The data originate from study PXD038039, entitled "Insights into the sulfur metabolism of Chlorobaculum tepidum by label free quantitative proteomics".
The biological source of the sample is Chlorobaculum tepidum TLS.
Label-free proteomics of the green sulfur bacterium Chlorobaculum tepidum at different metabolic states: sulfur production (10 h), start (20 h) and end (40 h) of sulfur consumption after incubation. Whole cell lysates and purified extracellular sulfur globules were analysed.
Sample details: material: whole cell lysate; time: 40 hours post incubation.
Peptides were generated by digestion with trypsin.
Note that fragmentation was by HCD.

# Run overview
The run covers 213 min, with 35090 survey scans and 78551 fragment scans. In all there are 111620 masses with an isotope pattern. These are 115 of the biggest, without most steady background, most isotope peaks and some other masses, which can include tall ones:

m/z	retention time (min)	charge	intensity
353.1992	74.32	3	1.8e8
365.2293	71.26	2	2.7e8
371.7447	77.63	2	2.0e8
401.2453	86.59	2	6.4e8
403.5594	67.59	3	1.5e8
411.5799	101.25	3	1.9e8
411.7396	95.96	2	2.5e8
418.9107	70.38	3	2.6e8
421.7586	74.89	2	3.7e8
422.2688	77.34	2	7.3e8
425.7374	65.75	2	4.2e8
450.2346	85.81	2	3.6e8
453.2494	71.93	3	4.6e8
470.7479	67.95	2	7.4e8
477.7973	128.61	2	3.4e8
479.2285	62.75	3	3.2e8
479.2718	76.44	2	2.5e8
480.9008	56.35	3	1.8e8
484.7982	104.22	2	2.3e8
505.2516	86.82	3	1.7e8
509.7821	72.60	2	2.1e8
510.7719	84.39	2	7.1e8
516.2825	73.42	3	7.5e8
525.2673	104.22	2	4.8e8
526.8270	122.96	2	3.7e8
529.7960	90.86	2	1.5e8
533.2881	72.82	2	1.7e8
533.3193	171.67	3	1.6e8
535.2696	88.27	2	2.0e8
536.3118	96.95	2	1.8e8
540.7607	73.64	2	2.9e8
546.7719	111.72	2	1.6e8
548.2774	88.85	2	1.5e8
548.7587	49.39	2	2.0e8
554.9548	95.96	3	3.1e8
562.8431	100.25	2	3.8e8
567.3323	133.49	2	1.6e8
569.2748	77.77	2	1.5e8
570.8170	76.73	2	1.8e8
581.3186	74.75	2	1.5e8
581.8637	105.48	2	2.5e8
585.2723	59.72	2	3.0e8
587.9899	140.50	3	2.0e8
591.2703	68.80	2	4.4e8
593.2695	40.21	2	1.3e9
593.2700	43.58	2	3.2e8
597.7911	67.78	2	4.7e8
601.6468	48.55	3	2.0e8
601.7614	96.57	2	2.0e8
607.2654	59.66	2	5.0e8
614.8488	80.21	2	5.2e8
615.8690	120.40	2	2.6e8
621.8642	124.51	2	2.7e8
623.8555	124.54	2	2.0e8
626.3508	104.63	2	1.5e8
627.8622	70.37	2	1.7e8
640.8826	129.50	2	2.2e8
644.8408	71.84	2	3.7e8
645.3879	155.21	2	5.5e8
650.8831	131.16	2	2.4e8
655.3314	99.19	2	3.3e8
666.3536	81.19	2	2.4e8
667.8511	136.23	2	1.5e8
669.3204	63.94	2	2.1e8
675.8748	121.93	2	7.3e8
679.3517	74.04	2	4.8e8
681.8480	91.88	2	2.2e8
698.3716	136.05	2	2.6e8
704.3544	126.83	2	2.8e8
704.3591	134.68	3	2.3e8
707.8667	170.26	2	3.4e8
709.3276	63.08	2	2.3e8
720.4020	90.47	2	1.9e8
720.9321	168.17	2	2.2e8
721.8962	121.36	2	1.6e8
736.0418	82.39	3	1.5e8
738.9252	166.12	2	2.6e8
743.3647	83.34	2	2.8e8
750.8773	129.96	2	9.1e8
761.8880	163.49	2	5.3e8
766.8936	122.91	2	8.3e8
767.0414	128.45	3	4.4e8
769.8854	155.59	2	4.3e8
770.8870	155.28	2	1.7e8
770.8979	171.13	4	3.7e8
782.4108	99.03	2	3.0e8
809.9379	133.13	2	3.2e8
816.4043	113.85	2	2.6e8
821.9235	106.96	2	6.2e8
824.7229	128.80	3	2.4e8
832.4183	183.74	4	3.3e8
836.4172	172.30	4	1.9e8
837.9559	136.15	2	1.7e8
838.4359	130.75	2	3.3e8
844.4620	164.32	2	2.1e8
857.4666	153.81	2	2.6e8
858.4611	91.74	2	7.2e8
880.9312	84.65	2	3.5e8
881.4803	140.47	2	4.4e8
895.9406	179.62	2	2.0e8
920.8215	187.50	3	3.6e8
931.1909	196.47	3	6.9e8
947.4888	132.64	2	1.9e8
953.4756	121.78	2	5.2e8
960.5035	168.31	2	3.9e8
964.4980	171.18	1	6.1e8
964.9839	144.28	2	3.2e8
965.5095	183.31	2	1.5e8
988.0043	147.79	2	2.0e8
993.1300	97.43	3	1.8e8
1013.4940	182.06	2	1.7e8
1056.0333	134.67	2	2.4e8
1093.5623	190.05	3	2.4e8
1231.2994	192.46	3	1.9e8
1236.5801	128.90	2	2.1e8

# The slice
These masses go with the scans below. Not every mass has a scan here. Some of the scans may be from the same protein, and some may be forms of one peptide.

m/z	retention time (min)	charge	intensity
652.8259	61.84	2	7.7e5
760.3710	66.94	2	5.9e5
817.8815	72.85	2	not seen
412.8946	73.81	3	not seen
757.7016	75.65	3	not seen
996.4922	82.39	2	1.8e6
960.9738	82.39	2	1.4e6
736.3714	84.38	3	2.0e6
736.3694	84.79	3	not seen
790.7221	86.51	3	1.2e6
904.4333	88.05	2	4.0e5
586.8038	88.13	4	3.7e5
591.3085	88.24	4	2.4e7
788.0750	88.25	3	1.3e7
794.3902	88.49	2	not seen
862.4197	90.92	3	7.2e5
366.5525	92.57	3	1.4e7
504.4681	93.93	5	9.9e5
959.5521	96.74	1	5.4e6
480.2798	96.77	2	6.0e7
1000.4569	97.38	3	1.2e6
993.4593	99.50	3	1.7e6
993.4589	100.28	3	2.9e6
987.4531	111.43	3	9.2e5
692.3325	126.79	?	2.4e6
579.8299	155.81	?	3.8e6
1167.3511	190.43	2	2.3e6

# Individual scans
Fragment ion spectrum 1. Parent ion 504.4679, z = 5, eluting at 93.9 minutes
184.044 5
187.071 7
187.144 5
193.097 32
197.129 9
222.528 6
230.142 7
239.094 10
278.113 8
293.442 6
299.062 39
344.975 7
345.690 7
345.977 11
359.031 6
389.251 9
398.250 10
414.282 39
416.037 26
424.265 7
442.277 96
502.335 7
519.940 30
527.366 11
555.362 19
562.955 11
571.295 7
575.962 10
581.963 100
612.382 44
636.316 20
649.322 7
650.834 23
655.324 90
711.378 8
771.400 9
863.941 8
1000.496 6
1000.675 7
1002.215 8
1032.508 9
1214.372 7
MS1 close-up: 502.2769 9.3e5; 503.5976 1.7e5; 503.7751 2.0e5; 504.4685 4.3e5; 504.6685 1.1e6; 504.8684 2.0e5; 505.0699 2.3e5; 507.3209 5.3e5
Suggested sequence: RLTAIGYGETRPVATNETEAGRR
ID confidence: 0.90
Runners-up: none
Source protein: OmpA family protein (CT1353, Q8KCR0)
Fragment annotation:
y4++	230.142
y12++	650.834
y14+++	519.940
y15+++	562.955
y16+++	581.963
y17+++	636.316
y18+++	655.324
b4	442.277
b5	555.362
b6	612.382
y5-NH3	571.295
b4-H2O	424.265
a4	414.282
a5	527.366
int(GE)	187.071
int(PV)	197.129
int(GYG)	278.113

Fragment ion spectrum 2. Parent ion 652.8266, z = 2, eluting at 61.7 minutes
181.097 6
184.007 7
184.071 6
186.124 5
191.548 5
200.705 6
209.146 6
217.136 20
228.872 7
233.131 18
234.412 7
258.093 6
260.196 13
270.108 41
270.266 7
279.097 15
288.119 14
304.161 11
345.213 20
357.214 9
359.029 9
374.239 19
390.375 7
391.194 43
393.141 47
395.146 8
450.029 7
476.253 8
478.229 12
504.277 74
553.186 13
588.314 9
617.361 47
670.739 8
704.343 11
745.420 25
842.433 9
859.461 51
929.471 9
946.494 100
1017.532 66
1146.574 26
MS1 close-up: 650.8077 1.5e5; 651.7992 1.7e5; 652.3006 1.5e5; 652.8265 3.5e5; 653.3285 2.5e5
Suggested sequence: GTEASNQILSER
ID confidence: 0.99
Runners-up: none
Source protein: OmpA family protein (CT1353, Q8KCR0)
Fragment annotation:
y2	304.161
y3	391.194
y4	504.277
y5	617.361
y6	745.420
y7	859.461
y8	946.494
y9	1017.532
y10	1146.574
b3	288.119
y7-NH3	842.433
y8-NH3	929.471
b3-H2O	270.108

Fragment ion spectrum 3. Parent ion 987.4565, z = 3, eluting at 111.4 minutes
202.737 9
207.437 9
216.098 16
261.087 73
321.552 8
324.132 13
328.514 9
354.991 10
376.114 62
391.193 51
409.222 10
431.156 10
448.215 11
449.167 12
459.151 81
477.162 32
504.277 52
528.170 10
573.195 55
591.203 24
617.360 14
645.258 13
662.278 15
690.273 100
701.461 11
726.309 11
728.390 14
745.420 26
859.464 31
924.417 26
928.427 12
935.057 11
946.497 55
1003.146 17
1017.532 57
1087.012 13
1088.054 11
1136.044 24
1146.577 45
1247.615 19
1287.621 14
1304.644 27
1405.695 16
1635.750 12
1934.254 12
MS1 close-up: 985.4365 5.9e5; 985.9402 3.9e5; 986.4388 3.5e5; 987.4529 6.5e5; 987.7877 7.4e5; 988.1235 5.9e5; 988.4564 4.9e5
Compared with scan 2, the neutral mass is about 1655.71 Da heavier. Recurring here: that scan's y3, y4, y5, y6, y7, y8, y9 and y10.
Suggested sequence: YN[Ammonia-loss]DTNVVIEGHTDNTGTEASNQILSER
ID confidence: 0.75
Runners-up: none of these [0.25]
Source protein: OmpA family protein (CT1353, Q8KCR0), if the peptide is right
Fragment annotation:
y3	391.193
y4	504.277
y5	617.360
y6	745.420
y7	859.464
y8	946.497
y9	1017.532
y10	1146.577
y11	1247.615
y12	1304.644
y13	1405.695
y21++	1136.044
b2	261.087
b3	376.114
b4	477.162
b5	591.203
b6	690.273
y6-NH3	728.390
y12-NH3	1287.621
y17-NH3++	928.427
b4-H2O	459.151
b5-H2O	573.195
a4	449.167
a6	662.278
int(TN)	216.098
int(EGH)	324.132

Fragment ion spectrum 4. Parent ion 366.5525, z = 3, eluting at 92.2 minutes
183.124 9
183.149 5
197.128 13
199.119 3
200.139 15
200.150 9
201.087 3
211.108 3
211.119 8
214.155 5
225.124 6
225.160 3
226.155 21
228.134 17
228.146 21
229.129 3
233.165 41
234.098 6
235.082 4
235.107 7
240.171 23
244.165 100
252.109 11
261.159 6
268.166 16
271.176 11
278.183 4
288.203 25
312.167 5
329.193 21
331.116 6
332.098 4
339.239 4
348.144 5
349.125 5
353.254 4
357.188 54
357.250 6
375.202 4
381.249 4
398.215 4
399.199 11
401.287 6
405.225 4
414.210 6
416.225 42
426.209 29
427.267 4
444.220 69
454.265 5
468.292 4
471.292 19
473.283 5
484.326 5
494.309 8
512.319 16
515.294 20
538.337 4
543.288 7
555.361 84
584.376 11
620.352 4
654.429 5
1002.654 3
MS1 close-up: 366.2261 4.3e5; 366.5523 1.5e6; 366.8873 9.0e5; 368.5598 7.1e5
Suggested sequence: RAESVAT[Dehydrated]LLR
ID confidence: 0.90
Runners-up: none
Source protein: OmpA family protein (CT1353, Q8KCR0)
Fragment annotation:
y2	288.203
y3	401.287
y4	484.326
y5	555.361
y5++	278.183
y6	654.429
b2	228.146
b3	357.188
b4	444.220
b5	543.288
y2-NH3	271.176
y5-NH3	538.337
b2-NH3	211.119
b4-H2O	426.209
a2	200.150
a3	329.193
a4	416.225
a5	515.294
int(T[Dehydrated]L)	197.128
int(AE)	201.087
int(AT[Dehydrated]L)	268.166
int(AT[Dehydrated]LL)	381.249

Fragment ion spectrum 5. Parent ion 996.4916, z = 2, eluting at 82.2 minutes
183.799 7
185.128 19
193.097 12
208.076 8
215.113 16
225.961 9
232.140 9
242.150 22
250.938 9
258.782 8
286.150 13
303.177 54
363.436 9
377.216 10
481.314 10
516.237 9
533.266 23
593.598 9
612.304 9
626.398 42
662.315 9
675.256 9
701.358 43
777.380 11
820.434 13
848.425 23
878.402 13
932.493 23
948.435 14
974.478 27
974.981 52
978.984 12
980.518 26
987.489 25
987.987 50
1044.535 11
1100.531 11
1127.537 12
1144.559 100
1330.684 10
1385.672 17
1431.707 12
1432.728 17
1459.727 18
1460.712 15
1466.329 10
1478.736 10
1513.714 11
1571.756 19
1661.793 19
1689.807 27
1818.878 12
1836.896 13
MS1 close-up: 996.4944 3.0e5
Suggested sequence: AIGYGETRPVATNETEAGR
ID confidence: 0.99
Runners-up: none
Source protein: OmpA family protein (CT1353, Q8KCR0)
Fragment annotation:
y2	232.140
y3	303.177
y5	533.266
y6	662.315
y9	948.435
y11	1144.559
y13++	701.358
b2	185.128
b3	242.150
b8	848.425
b13	1330.684
b14	1459.727
b16	1689.807
y2-NH3	215.113
y3-NH3	286.150
y5-NH3	516.237
y11-NH3	1127.537
y14-NH3	1513.714
a8	820.434
precursor-H2O++	987.489
precursor-NH3++	987.987

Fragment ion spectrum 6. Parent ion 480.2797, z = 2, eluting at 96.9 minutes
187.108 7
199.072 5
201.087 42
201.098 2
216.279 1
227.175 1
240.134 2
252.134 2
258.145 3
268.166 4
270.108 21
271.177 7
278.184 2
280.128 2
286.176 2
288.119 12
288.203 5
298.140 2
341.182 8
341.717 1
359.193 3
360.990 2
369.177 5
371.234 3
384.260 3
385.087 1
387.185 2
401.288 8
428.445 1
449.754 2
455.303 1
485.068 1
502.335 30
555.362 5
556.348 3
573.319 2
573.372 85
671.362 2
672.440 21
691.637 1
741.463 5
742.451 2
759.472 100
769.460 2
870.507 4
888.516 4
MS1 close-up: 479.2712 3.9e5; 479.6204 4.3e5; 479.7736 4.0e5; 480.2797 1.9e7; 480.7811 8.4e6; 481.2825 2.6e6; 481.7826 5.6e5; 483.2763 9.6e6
Suggested sequence: AESVATLLR
ID confidence: 0.99
Runners-up: none
Source protein: OmpA family protein (CT1353, Q8KCR0)
Fragment annotation:
y2	288.203
y3	401.288
y4	502.335
y5	573.372
y6	672.440
y7	759.472
y8	888.516
b2	201.087
b3	288.119
b4	387.185
y2-NH3	271.177
y3-NH3	384.260
y5-H2O	555.362
y5-NH3	556.348
y5-H2O++	278.184
y7-H2O	741.463
y7-NH3	742.451
y7-H2O++	371.234
y8-H2O	870.507
b3-H2O	270.108
b4-H2O	369.177
a4	359.193
int(SV)	187.108
int(LL)	227.175
int(SVA-H2O)	240.134
int(SVA)	258.145
int(ATL-H2O)	268.166
int(ATL)	286.176

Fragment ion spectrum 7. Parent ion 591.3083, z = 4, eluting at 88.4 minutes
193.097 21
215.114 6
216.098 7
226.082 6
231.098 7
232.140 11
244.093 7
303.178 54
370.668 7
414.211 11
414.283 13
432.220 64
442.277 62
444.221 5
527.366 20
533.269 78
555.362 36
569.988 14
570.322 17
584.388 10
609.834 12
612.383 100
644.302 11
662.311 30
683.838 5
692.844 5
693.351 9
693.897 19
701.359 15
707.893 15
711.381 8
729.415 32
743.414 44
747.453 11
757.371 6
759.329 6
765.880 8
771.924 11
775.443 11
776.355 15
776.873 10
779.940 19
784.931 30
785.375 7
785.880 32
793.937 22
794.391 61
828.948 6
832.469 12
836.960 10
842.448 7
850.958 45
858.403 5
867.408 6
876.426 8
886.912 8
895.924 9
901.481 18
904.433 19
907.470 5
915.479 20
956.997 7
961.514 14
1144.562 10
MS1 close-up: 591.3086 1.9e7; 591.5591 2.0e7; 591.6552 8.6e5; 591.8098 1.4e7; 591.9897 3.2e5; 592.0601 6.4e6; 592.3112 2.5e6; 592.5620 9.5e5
Compared with scan 1, this peptide measures about 156.10 Da lighter. The peaks in common include that scan's b4, b5 and b6.
Suggested sequence: RLTAIGYGETRPVATNETEAGR
ID confidence: 0.99
Runners-up: none
Source protein: OmpA family protein (CT1353, Q8KCR0)
Fragment annotation:
y2	232.140
y3	303.178
y4	432.220
y5	533.269
y6	662.311
y7	776.355
y11	1144.562
y13++	701.359
y14++	765.880
y15++	794.391
y17++	904.433
b4	442.277
b5	555.362
b6	612.383
b7	775.443
b8	832.469
b9	961.514
b11++	609.834
b13++	707.893
b14++	743.414
b15++	793.937
b16++	850.958
b17++	915.479
y2-NH3	215.114
y4-H2O	414.211
y6-H2O	644.302
y7-NH3	759.329
y13-NH3++	692.844
y14-NH3++	757.371
y15-NH3++	785.880
y16-NH3++	867.408
y17-NH3++	895.924
b15-H2O++	784.931
b16-NH3++	842.448
b18-H2O++	956.997
a4	414.283
a5	527.366
a6	584.388
a7	747.453
int(TN)	216.098
int(NE-H2O)	226.082
int(ET)	231.098
int(NE)	244.093
int(GETR)	444.221

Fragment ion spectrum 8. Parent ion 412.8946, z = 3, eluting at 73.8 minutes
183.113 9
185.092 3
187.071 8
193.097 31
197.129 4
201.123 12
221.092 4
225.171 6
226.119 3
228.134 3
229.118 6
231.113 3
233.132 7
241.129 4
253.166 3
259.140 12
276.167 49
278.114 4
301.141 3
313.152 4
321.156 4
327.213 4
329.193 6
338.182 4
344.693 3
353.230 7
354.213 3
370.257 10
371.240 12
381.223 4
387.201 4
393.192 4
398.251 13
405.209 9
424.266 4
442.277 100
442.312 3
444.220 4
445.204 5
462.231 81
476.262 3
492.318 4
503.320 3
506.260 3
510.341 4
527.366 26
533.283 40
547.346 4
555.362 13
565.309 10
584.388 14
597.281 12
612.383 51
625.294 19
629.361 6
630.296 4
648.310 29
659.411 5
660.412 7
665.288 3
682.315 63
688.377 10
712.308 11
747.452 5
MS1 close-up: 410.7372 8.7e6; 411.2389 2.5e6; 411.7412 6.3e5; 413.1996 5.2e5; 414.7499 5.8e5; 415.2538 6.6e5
Compared with scan 7, the neutral mass is about 1125.54 Da lighter. Recurring here: that scan's b4, b5 and b6.
Suggested sequence: RLTAIGYGETR
ID confidence: 0.99
Runners-up: none
Source protein: OmpA family protein (CT1353, Q8KCR0)
Fragment annotation:
y2	276.167
y3	405.209
y4	462.231
y5	625.294
y5++	313.152
y6	682.315
b3	371.240
b4	442.277
b5	555.362
b6	612.383
y2-NH3	259.140
y3-H2O	387.201
y4-H2O	444.220
y4-NH3	445.204
y6-NH3	665.288
b2-NH3	253.166
b3-H2O	353.230
b3-NH3	354.213
b4-H2O	424.266
a5	527.366
a6	584.388
int(GE)	187.071
int(GY-CO)	193.097
int(GY)	221.092
int(GYG)	278.114

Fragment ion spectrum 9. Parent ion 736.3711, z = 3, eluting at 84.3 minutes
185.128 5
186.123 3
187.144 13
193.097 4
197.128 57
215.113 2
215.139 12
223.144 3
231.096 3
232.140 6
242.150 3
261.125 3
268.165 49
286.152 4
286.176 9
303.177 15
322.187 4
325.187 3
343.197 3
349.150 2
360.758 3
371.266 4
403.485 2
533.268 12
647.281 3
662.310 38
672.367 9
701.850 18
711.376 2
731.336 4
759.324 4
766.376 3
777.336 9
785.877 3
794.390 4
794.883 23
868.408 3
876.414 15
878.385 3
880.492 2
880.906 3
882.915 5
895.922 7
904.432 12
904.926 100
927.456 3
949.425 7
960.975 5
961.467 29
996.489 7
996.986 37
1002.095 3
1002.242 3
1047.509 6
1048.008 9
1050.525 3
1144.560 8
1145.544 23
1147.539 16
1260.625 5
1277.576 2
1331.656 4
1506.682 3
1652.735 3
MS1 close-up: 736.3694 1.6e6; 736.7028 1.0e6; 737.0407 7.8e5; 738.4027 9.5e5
Relative to scan 7, this peptide measures about 155.11 Da lighter. Shared peaks include scan 7's y2, y3, y5 and y6.
Suggested sequence: LTAIGYGETRPVATN[Deamidated]ETEAGR
ID confidence: 0.99
Runners-up: none
Source protein: OmpA family protein (CT1353, Q8KCR0)
Fragment annotation:
y2	232.140
y3	303.177
y5	533.268
y6	662.310
y7	777.336
y8	878.385
y9	949.425
y11	1145.544
y13++	701.850
y14++	766.376
y15++	794.883
y16++	876.414
y17++	904.926
y18++	961.467
y19++	996.986
y20++	1047.509
b2	215.139
b3	286.176
y2-NH3	215.113
y3-NH3	286.152
y7-H2O	759.324
y15-H2O++	785.877
y17-H2O++	895.922
b2-H2O	197.128
b3-H2O	268.165
a2	187.144
int(AI)	185.128
int(ET)	231.096
int(AIG)	242.150
int(TAIG)	343.197
y20++ isotope	1048.008

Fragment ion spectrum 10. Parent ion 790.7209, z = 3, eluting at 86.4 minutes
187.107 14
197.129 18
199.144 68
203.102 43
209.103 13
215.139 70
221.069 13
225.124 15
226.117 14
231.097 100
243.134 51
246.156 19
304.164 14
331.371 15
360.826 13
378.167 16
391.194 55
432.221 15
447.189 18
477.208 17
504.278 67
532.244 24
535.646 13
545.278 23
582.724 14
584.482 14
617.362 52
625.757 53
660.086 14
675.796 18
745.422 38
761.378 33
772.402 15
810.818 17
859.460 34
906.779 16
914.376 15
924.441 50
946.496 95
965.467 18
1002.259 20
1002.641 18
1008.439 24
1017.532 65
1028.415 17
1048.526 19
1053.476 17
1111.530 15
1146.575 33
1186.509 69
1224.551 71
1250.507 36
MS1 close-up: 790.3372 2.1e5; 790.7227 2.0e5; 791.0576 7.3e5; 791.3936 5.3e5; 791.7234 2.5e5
Relative to scan 2, this peptide measures about 1065.50 Da heavier. Recurring here: that scan's y3, y4, y5, y6, y7, y8, y9 and y10.
Suggested sequence: VVIEGHTDNTGTEASNQILSER
ID confidence: 0.99
Runners-up: none
Source protein: OmpA family protein (CT1353, Q8KCR0)
Fragment annotation:
y2	304.164
y3	391.194
y4	504.278
y5	617.362
y6	745.422
y7	859.460
y8	946.496
y9	1017.532
y10	1146.575
b2	199.144
b9	965.467

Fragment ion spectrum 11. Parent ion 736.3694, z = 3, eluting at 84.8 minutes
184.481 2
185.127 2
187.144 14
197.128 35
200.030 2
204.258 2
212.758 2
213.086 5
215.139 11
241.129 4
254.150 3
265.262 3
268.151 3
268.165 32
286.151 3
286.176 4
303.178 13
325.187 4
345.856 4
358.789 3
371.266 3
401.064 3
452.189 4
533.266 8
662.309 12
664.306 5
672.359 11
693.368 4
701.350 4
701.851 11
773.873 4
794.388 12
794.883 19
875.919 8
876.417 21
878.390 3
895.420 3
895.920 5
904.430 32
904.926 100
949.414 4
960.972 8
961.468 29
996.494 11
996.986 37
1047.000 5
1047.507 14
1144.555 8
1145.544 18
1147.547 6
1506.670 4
The same precursor as scan 9. Recurring here: that scan's y11, y13++, y15++, y16++, y17++, y18++, y19++ and y20++.
Suggested sequence: LTAIGYGETRPVATN[Deamidated]ETEAGR
ID confidence: 0.98
Runners-up: none
Source protein: OmpA family protein (CT1353, Q8KCR0)
Fragment annotation:
y3	303.178
y5	533.266
y6	662.309
y8	878.390
y9	949.414
y11	1145.544
y13++	701.851
y15++	794.883
y16++	876.417
y17++	904.926
y18++	961.468
y19++	996.986
y20++	1047.507
b2	215.139
b3	286.176
y3-NH3	286.151
y17-H2O++	895.920
b2-H2O	197.128
b3-H2O	268.165
a2	187.144
int(AI)	185.127

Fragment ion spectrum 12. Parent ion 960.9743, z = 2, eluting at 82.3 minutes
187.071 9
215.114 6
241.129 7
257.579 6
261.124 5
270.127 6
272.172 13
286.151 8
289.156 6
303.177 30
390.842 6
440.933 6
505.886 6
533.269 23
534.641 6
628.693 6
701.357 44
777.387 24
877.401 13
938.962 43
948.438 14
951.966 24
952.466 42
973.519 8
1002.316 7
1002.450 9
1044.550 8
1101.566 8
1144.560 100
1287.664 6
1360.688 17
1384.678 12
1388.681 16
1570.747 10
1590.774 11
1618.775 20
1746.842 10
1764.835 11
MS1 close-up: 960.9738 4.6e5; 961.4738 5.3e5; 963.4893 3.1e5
Relative to scan 5, this peptide measures about 71.03 Da lighter. The two peak together, so the shorter may have broken off the longer in the ion source. Recurring here: that scan's y3, y5, y9, y11 and y13++. Moved by the same mass: that scan's b8 to 777.387 (b7 here), b14 to 1388.681 (b13 here), b16 to 1618.775 (b15 here).
Suggested sequence: IGYGETRPVATNETEAGR
ID confidence: 0.90
Runners-up: none
Source protein: OmpA family protein (CT1353, Q8KCR0)
Fragment annotation:
y3	303.177
y5	533.269
y8	877.401
y9	948.438
y11	1144.560
y13++	701.357
b7	777.387
b9	973.519
b10	1044.550
b13	1388.681
b15	1618.775
b17	1746.842
y2-NH3	215.114
y3-NH3	286.151
y13-NH3	1384.678
y15-NH3	1570.747
a13	1360.688
a15	1590.774
precursor-H2O++	951.966
precursor-NH3++	952.466
int(GE)	187.071

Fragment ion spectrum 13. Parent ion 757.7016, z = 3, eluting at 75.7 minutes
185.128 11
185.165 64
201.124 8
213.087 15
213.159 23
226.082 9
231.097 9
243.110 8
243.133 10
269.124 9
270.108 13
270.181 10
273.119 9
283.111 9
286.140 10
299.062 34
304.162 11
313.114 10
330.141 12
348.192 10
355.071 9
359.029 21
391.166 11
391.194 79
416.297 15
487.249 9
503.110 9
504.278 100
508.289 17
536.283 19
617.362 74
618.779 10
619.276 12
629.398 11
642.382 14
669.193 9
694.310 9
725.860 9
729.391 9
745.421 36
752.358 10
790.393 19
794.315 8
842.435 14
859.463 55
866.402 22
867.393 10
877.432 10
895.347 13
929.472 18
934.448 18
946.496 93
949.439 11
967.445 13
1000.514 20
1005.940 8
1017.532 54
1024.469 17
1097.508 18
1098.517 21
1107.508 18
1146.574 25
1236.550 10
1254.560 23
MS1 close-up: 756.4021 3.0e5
Against scan 10, the neutral mass is about 99.06 Da lighter. Shared peaks include scan 10's y3, y4, y5, y6, y7, y8, y9 and y10. Shifted by that mass: scan 10's b9 to 866.402 (b8 here).
Suggested sequence: VIEGHTDNTGTEASNQILSER
ID confidence: 0.99
Runners-up: none
Source protein: OmpA family protein (CT1353, Q8KCR0)
Fragment annotation:
y2	304.162
y3	391.194
y4	504.278
y5	617.362
y6	745.421
y7	859.463
y8	946.496
y9	1017.532
y10	1146.574
b2	213.159
b5	536.283
b7	752.358
b8	866.402
b9	967.445
b10	1024.469
b12	1254.560
y4-NH3	487.249
y7-NH3	842.435
y8-NH3	929.472
y9-NH3	1000.514
b9-H2O	949.439
b11-H2O	1107.508
b12-H2O	1236.550
b12-H2O++	618.779
b12-NH3++	619.276
a2	185.165
a5	508.289
int(LS)	201.124
int(TE-H2O)	213.087
int(TE)	231.097
int(NQ)	243.110
int(IE)	243.133
int(NTG)	273.119
int(SNQ)	330.141

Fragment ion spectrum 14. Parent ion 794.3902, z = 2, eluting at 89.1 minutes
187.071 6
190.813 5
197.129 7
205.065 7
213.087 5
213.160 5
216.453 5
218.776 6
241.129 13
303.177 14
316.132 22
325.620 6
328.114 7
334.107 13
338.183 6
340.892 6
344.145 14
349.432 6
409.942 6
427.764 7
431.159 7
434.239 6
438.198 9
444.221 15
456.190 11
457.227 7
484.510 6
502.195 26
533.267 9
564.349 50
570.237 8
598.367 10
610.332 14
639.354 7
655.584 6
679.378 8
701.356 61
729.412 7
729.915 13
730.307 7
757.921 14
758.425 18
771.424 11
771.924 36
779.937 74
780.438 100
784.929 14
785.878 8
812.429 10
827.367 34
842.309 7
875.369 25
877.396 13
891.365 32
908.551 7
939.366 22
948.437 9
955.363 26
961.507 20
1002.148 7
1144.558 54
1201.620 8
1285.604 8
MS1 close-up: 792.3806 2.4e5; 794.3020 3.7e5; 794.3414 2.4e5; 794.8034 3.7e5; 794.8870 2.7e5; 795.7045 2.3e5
Compared with scan 12, the neutral mass is about 333.17 Da lighter. The peaks in common include that scan's y3, y5, y8, y9, y11 and y13++. Moved by the same mass: scan 12's b7 to 444.221 (b4 here), b15 to 1285.604 (b12 here).
Suggested sequence: GETRPVATNETEAGR
ID confidence: 0.99
Runners-up: none
Source protein: OmpA family protein (CT1353, Q8KCR0)
Fragment annotation:
y3	303.177
y5	533.267
y8	877.396
y9	948.437
y11	1144.558
y13++	701.356
b2	187.071
b4	444.221
b8	812.429
b12	1285.604
precursor-NH3++	785.878

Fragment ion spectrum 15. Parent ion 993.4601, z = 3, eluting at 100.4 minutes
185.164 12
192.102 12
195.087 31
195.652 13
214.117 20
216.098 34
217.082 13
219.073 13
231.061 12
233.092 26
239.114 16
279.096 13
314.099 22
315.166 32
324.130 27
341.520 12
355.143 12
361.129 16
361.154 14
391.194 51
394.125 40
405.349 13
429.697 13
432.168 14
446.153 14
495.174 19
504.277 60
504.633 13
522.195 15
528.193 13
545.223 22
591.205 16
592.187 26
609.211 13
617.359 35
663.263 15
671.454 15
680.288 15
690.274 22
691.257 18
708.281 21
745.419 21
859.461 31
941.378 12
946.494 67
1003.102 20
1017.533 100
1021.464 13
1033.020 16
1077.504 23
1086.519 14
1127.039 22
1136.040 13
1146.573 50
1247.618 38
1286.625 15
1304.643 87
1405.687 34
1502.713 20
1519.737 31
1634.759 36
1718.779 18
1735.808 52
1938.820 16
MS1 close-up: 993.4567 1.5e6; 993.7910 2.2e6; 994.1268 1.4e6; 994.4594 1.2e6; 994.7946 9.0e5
Compared with scan 10, this peptide measures about 608.22 Da heavier. Shared peaks include scan 10's y3, y4, y5, y6, y7, y8, y9 and y10.
Suggested sequence: YN[Deamidated]DTNVVIEGHTDNTGTEASNQILSER
ID confidence: 0.98
Runners-up: none
Source protein: OmpA family protein (CT1353, Q8KCR0)
Fragment annotation:
y3	391.194
y4	504.277
y5	617.359
y6	745.419
y7	859.461
y8	946.494
y9	1017.533
y10	1146.573
y11	1247.618
y12	1304.643
y13	1405.687
y14	1519.737
y15	1634.759
y16	1735.808
y20++	1086.519
y21++	1136.040
b2	279.096
b3	394.125
b4	495.174
b5	609.211
b6	708.281
y12-H2O	1286.625
y14-NH3	1502.713
y16-NH3	1718.779
y19-NH3++	1021.464
y20-H2O++	1077.504
y21-H2O++	1127.039
b5-H2O	591.205
b5-NH3	592.187
b6-H2O	690.274
b6-NH3	691.257
a6	680.288
int(GH)	195.087
int(NV)	214.117
int(TN)	216.098
int(DT)	217.082
int(N[Deamidated]D)	231.061
int(HT)	239.114
int(TNV)	315.166
int(EGH)	324.130
int(TDNT)	432.168
int(N[Deamidated]DTN)	446.153

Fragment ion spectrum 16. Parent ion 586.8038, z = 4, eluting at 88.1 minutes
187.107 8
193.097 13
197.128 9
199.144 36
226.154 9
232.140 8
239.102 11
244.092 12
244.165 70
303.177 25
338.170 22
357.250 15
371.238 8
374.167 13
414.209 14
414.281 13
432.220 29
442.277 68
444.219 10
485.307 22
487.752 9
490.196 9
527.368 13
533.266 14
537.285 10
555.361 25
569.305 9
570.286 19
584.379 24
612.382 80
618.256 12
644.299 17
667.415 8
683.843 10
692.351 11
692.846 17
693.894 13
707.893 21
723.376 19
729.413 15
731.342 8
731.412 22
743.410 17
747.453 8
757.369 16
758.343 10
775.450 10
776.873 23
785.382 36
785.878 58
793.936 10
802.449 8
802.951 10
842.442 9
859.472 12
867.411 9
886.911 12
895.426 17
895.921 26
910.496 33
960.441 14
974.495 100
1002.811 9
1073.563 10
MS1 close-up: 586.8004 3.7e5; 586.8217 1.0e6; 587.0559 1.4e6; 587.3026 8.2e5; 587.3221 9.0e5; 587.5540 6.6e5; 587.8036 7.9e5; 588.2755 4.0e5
Compared with scan 7, this peptide measures about 18.02 Da lighter. The peaks in common include that scan's b7, b13++, b14++, b15++, y2, y3, y4 and y5. Moved by the same mass, divided by the ion's charge: scan 7's y6 to 644.299, y7 to 758.343, y13++ to 692.351, y15++ to 785.382, y17++ to 895.426.
Suggested sequence: RLTAIGYGETRPVATNE[Dehydrated]TEAGR
ID confidence: 0.80
Runners-up: RLTAIGYGETRPVATNET[Dehydrated]EAGR [0.05]; none of these [0.15]
Source protein: OmpA family protein (CT1353, Q8KCR0)
Fragment annotation, taking the likeliest candidate:
y2	232.140
y3	303.177
y4	432.220
y5	533.266
y6	644.299
y7	758.343
y13++	692.351
y15++	785.382
y17++	895.426
b3	371.238
b4	442.277
b5	555.361
b6	612.382
b7	775.450
b13++	707.893
b14++	743.410
b15++	793.936
y4-H2O	414.209
y13-NH3++	683.843
y15-NH3++	776.873
y17-NH3++	886.911
b16-NH3++	842.442
a4	414.281
a5	527.368
a7	747.453
int(GETR)	444.219
y15++ isotope	785.878
y17++ isotope	895.921

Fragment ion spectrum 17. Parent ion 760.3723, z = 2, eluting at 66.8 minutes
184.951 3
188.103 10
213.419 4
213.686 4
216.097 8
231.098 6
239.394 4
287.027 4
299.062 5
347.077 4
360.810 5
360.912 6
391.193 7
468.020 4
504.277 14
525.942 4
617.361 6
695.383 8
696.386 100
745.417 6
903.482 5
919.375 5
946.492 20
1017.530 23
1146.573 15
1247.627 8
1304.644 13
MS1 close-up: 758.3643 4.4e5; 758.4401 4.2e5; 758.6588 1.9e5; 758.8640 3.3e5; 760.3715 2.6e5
Relative to scan 2, this peptide measures about 215.09 Da heavier. Recurring here: that scan's y3, y4, y5, y6, y8, y9 and y10.
Suggested sequence: NTGTEASNQILSER
ID confidence: 0.99
Runners-up: none
Source protein: OmpA family protein (CT1353, Q8KCR0)
Fragment annotation:
y3	391.193
y4	504.277
y5	617.361
y6	745.417
y8	946.492
y9	1017.530
y10	1146.573
y11	1247.627
y12	1304.644
b2	216.097
a2	188.103
int(TE)	231.098

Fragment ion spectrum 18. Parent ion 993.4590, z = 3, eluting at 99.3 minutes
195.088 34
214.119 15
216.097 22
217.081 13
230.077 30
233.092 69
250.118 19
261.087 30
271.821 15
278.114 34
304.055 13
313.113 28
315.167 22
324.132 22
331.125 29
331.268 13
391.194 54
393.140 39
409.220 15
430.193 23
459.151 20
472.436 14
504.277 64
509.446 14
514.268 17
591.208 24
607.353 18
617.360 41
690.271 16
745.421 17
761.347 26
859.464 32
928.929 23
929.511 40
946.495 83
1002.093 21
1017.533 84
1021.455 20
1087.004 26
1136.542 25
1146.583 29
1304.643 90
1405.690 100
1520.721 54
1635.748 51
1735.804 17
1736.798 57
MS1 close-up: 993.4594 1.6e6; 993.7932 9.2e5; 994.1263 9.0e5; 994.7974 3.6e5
Same precursor as scan 15. A modification may sit on another residue here, which would move the fragments between the two sites. Shared peaks include scan 15's y5, y6, y7, y8, y9, y10, y12 and y13.
Suggested sequence: YNDTNVVIEGHTDN[Deamidated]TGTEASNQILSER
ID confidence: 0.98
Runners-up: none
Source protein: OmpA family protein (CT1353, Q8KCR0)
Fragment annotation:
y3	391.194
y4	504.277
y5	617.360
y6	745.421
y7	859.464
y8	946.495
y9	1017.533
y10	1146.583
y12	1304.643
y13	1405.690
y14	1520.721
y15	1635.748
y16	1736.798
y20++	1087.004
y21++	1136.542
b2	278.114
b3	393.140
y19-H2O++	1021.455
b2-NH3	261.087
b5-NH3	591.208
b6-NH3	690.271
a2	250.118
int(GH)	195.088
int(NV)	214.119
int(TN)	216.097
int(DT)	217.081
int(ND)	230.077
int(NDT-H2O)	313.113
int(TNV)	315.167
int(EGH)	324.132
int(NDT)	331.125
int(DTNV)	430.193

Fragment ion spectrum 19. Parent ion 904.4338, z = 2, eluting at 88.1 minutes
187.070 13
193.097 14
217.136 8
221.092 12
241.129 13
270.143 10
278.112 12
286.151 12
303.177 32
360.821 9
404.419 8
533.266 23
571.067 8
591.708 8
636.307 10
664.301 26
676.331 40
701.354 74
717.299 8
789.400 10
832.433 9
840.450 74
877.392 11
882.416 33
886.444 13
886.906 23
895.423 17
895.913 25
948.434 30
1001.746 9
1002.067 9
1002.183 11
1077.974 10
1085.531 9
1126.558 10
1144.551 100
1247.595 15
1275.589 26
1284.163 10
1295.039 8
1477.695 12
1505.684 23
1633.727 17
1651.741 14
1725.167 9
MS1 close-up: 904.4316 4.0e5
Relative to scan 12, this peptide measures about 113.08 Da lighter. Recurring here: that scan's y3, y5, y8, y9, y11 and y13++. Shifted by that mass: that scan's b7 to 664.301 (b6 here), b13 to 1275.589 (b12 here), b15 to 1505.684 (b14 here), b17 to 1633.727 (b16 here).
Suggested sequence: GYGETRPVATNETEAGR
ID confidence: 0.99
Runners-up: none
Source protein: OmpA family protein (CT1353, Q8KCR0)
Fragment annotation:
y3	303.177
y5	533.266
y8	877.392
y9	948.434
y11	1144.551
y13++	701.354
b2	221.092
b3	278.112
b6	664.301
b12	1275.589
b14	1505.684
b16	1633.727
y3-NH3	286.151
a2	193.097
a6	636.307
a12	1247.595
precursor-H2O++	895.423
precursor-NH3++	895.913
int(GE)	187.070

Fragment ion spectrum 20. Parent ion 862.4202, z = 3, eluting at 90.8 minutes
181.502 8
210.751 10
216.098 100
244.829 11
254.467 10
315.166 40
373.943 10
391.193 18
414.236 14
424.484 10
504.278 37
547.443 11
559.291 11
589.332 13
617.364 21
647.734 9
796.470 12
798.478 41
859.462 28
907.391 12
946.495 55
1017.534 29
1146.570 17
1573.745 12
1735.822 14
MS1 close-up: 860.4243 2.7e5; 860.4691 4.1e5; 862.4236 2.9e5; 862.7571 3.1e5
Relative to scan 10, this peptide measures about 215.10 Da heavier. The peaks in common include that scan's y3, y4, y5, y7, y8, y9 and y10. Moved by the same mass: scan 10's b2 to 414.236 (b4 here).
Suggested sequence: TNVVIEGHTDNTGTEASNQILSER
ID confidence: 0.90
Runners-up: none
Source protein: OmpA family protein (CT1353, Q8KCR0)
Fragment annotation:
y3	391.193
y4	504.278
y5	617.364
y7	859.462
y8	946.495
y9	1017.534
y10	1146.570
y16	1735.822
b2	216.098
b3	315.166
b4	414.236

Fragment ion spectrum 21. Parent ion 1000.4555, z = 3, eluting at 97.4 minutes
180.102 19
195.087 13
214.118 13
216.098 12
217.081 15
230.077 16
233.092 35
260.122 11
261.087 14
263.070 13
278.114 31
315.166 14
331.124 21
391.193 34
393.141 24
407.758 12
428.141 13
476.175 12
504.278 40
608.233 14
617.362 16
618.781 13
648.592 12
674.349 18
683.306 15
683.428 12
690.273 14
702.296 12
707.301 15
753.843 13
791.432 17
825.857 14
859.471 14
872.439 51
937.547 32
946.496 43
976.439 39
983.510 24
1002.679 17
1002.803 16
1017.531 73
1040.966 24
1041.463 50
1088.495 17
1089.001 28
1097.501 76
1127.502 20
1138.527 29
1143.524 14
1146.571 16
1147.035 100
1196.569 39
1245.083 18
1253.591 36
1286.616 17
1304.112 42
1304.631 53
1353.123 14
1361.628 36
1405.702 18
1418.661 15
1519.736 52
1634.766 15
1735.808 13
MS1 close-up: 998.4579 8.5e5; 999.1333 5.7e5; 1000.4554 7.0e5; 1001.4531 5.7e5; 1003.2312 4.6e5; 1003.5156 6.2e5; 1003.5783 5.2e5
Against scan 15, this peptide measures about 20.99 Da heavier. Shared peaks include that scan's y8, y9, y10, y12, y13, y14, y15 and y16.
Suggested sequence: YNDTNVVIEGHTDNTGTEASNQILSER with a sodium ion in place of a proton (+21.982 Da) (unlocalised)
ID confidence: 0.90
Runners-up: none
Source protein: OmpA family protein (CT1353, Q8KCR0)
Fragment annotation:
y3	391.193
y4	504.278
y5	617.362
y7	859.471
y8	946.496
y9	1017.531
y10	1146.571
y12	1304.631
y13	1405.702
y14	1519.736
y15	1634.766
y16	1735.808
y19++	1040.966
y20++	1097.501
y21++	1147.035
y22++	1196.569
y23++	1253.591
y24++	1304.112
y25++	1361.628
y26++	1418.661
b2	278.114
b3	393.141
b5	608.233
b6	707.301
b10	1127.502
b12++	683.306
y20-H2O++	1088.495
y20-NH3++	1089.001
y21-NH3++	1138.527
y23-NH3++	1245.083
y25-NH3++	1353.123
b2-NH3	261.087
b4-H2O	476.175
b6-NH3	690.273
int(GH)	195.087
int(NV)	214.118
int(TN)	216.098
int(DT)	217.081
int(ND)	230.077
int(TGT)	260.122
int(TNV)	315.166
int(NDT)	331.124
y19++ isotope	1041.463

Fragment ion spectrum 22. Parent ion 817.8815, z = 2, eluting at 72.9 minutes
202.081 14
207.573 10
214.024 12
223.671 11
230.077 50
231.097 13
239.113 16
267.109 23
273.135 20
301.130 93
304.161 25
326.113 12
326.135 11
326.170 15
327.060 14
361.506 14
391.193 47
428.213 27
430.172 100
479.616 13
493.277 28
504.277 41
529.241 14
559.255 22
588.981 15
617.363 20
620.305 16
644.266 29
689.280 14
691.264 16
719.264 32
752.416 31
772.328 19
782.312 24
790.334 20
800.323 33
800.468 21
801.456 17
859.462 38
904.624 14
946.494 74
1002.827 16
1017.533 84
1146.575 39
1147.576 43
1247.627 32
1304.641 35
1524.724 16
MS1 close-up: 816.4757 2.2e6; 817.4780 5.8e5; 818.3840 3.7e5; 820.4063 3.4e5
Compared with scan 17, this peptide measures about 115.02 Da heavier. Shared peaks include that scan's y3, y4, y5, y8, y9, y10, y11 and y12.
Suggested sequence: DNTGTEASNQILSER
ID confidence: 0.99
Runners-up: none
Source protein: OmpA family protein (CT1353, Q8KCR0)
Fragment annotation:
y2	304.161
y3	391.193
y4	504.277
y5	617.363
y7	859.462
y8	946.494
y9	1017.533
y10	1146.575
y11	1247.627
y12	1304.641
b2	230.077
b7	689.280
a2	202.081
y10 isotope	1147.576

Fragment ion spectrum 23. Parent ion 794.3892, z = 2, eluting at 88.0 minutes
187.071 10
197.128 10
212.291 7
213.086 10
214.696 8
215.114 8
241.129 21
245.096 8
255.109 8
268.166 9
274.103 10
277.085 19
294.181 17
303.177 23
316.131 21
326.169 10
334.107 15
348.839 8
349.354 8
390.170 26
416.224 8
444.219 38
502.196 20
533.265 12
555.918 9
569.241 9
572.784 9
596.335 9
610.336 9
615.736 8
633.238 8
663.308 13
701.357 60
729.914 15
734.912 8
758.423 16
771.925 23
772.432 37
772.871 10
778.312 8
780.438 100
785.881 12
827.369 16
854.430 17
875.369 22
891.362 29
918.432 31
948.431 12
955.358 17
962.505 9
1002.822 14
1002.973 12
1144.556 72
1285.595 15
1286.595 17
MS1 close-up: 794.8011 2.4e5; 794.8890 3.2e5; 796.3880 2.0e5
Same precursor as scan 14. Recurring here: that scan's b2, b4, b12, y3, y5, y9, y11 and y13++.
Suggested sequence: GETRPVATNETEAGR
ID confidence: 0.70
Runners-up: none of these [0.30]
Source protein: OmpA family protein (CT1353, Q8KCR0), if the peptide is right
Fragment annotation:
y3	303.177
y5	533.265
y9	948.431
y11	1144.556
y11++	572.784
y13++	701.357
b2	187.071
b4	444.219
b12	1285.595
y2-NH3	215.114
a4	416.224
precursor-NH3++	785.881
int(PVA)	268.166
b12 isotope	1286.595

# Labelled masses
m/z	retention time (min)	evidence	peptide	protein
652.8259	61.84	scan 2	GTEASNQILSER	OmpA family protein (Q8KCR0)
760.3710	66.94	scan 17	NTGTEASNQILSER	OmpA family protein (Q8KCR0)
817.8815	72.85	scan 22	DNTGTEASNQILSER	OmpA family protein (Q8KCR0)
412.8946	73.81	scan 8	RLTAIGYGETR	OmpA family protein (Q8KCR0)
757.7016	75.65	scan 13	VIEGHTDNTGTEASNQILSER	OmpA family protein (Q8KCR0)
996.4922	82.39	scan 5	AIGYGETRPVATNETEAGR	OmpA family protein (Q8KCR0)
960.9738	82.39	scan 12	IGYGETRPVATNETEAGR	OmpA family protein (Q8KCR0)
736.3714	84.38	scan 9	LTAIGYGETRPVATN[Deamidated]ETEAGR	OmpA family protein (Q8KCR0)
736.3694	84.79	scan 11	LTAIGYGETRPVATN[Deamidated]ETEAGR	OmpA family protein (Q8KCR0)
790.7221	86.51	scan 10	VVIEGHTDNTGTEASNQILSER	OmpA family protein (Q8KCR0)
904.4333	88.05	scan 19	GYGETRPVATNETEAGR	OmpA family protein (Q8KCR0)
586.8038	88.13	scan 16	RLTAIGYGETRPVATNE[Dehydrated]TEAGR (site uncertain)	OmpA family protein (Q8KCR0)
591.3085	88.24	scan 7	RLTAIGYGETRPVATNETEAGR	OmpA family protein (Q8KCR0)
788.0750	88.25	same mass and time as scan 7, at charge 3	RLTAIGYGETRPVATNETEAGR	OmpA family protein (Q8KCR0)
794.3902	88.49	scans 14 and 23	GETRPVATNETEAGR	OmpA family protein (Q8KCR0)
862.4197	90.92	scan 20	TNVVIEGHTDNTGTEASNQILSER	OmpA family protein (Q8KCR0)
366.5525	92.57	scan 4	RAESVAT[Dehydrated]LLR	OmpA family protein (Q8KCR0)
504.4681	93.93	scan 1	RLTAIGYGETRPVATNETEAGRR	OmpA family protein (Q8KCR0)
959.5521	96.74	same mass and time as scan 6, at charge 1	AESVATLLR	OmpA family protein (Q8KCR0)
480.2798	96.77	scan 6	AESVATLLR	OmpA family protein (Q8KCR0)
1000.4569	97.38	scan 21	YNDTNVVIEGHTDNTGTEASNQILSER with a sodium ion in place of a proton (+21.982 Da) (unlocalised)	OmpA family protein (Q8KCR0)
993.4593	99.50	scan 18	YNDTNVVIEGHTDN[Deamidated]TGTEASNQILSER	OmpA family protein (Q8KCR0)
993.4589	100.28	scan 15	YN[Deamidated]DTNVVIEGHTDNTGTEASNQILSER	OmpA family protein (Q8KCR0)
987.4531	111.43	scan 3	YN[Ammonia-loss]DTNVVIEGHTDNTGTEASNQILSER (uncertain)	OmpA family protein (Q8KCR0), if the peptide is right
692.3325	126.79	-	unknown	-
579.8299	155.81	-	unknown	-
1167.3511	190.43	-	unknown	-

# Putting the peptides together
- Scans 1, 2, 4, 5, 6, 7, 8, 9, 10, 11, 12, 13, 14, 15, 16, 17, 18, 19, 20, 21 and 22: 17 peptides of OmpA family protein (CT1353, Q8KCR0). These scans cover residues 139-175 and 183-205 of its 231 residues. Scans 3 and 23 may belong here too.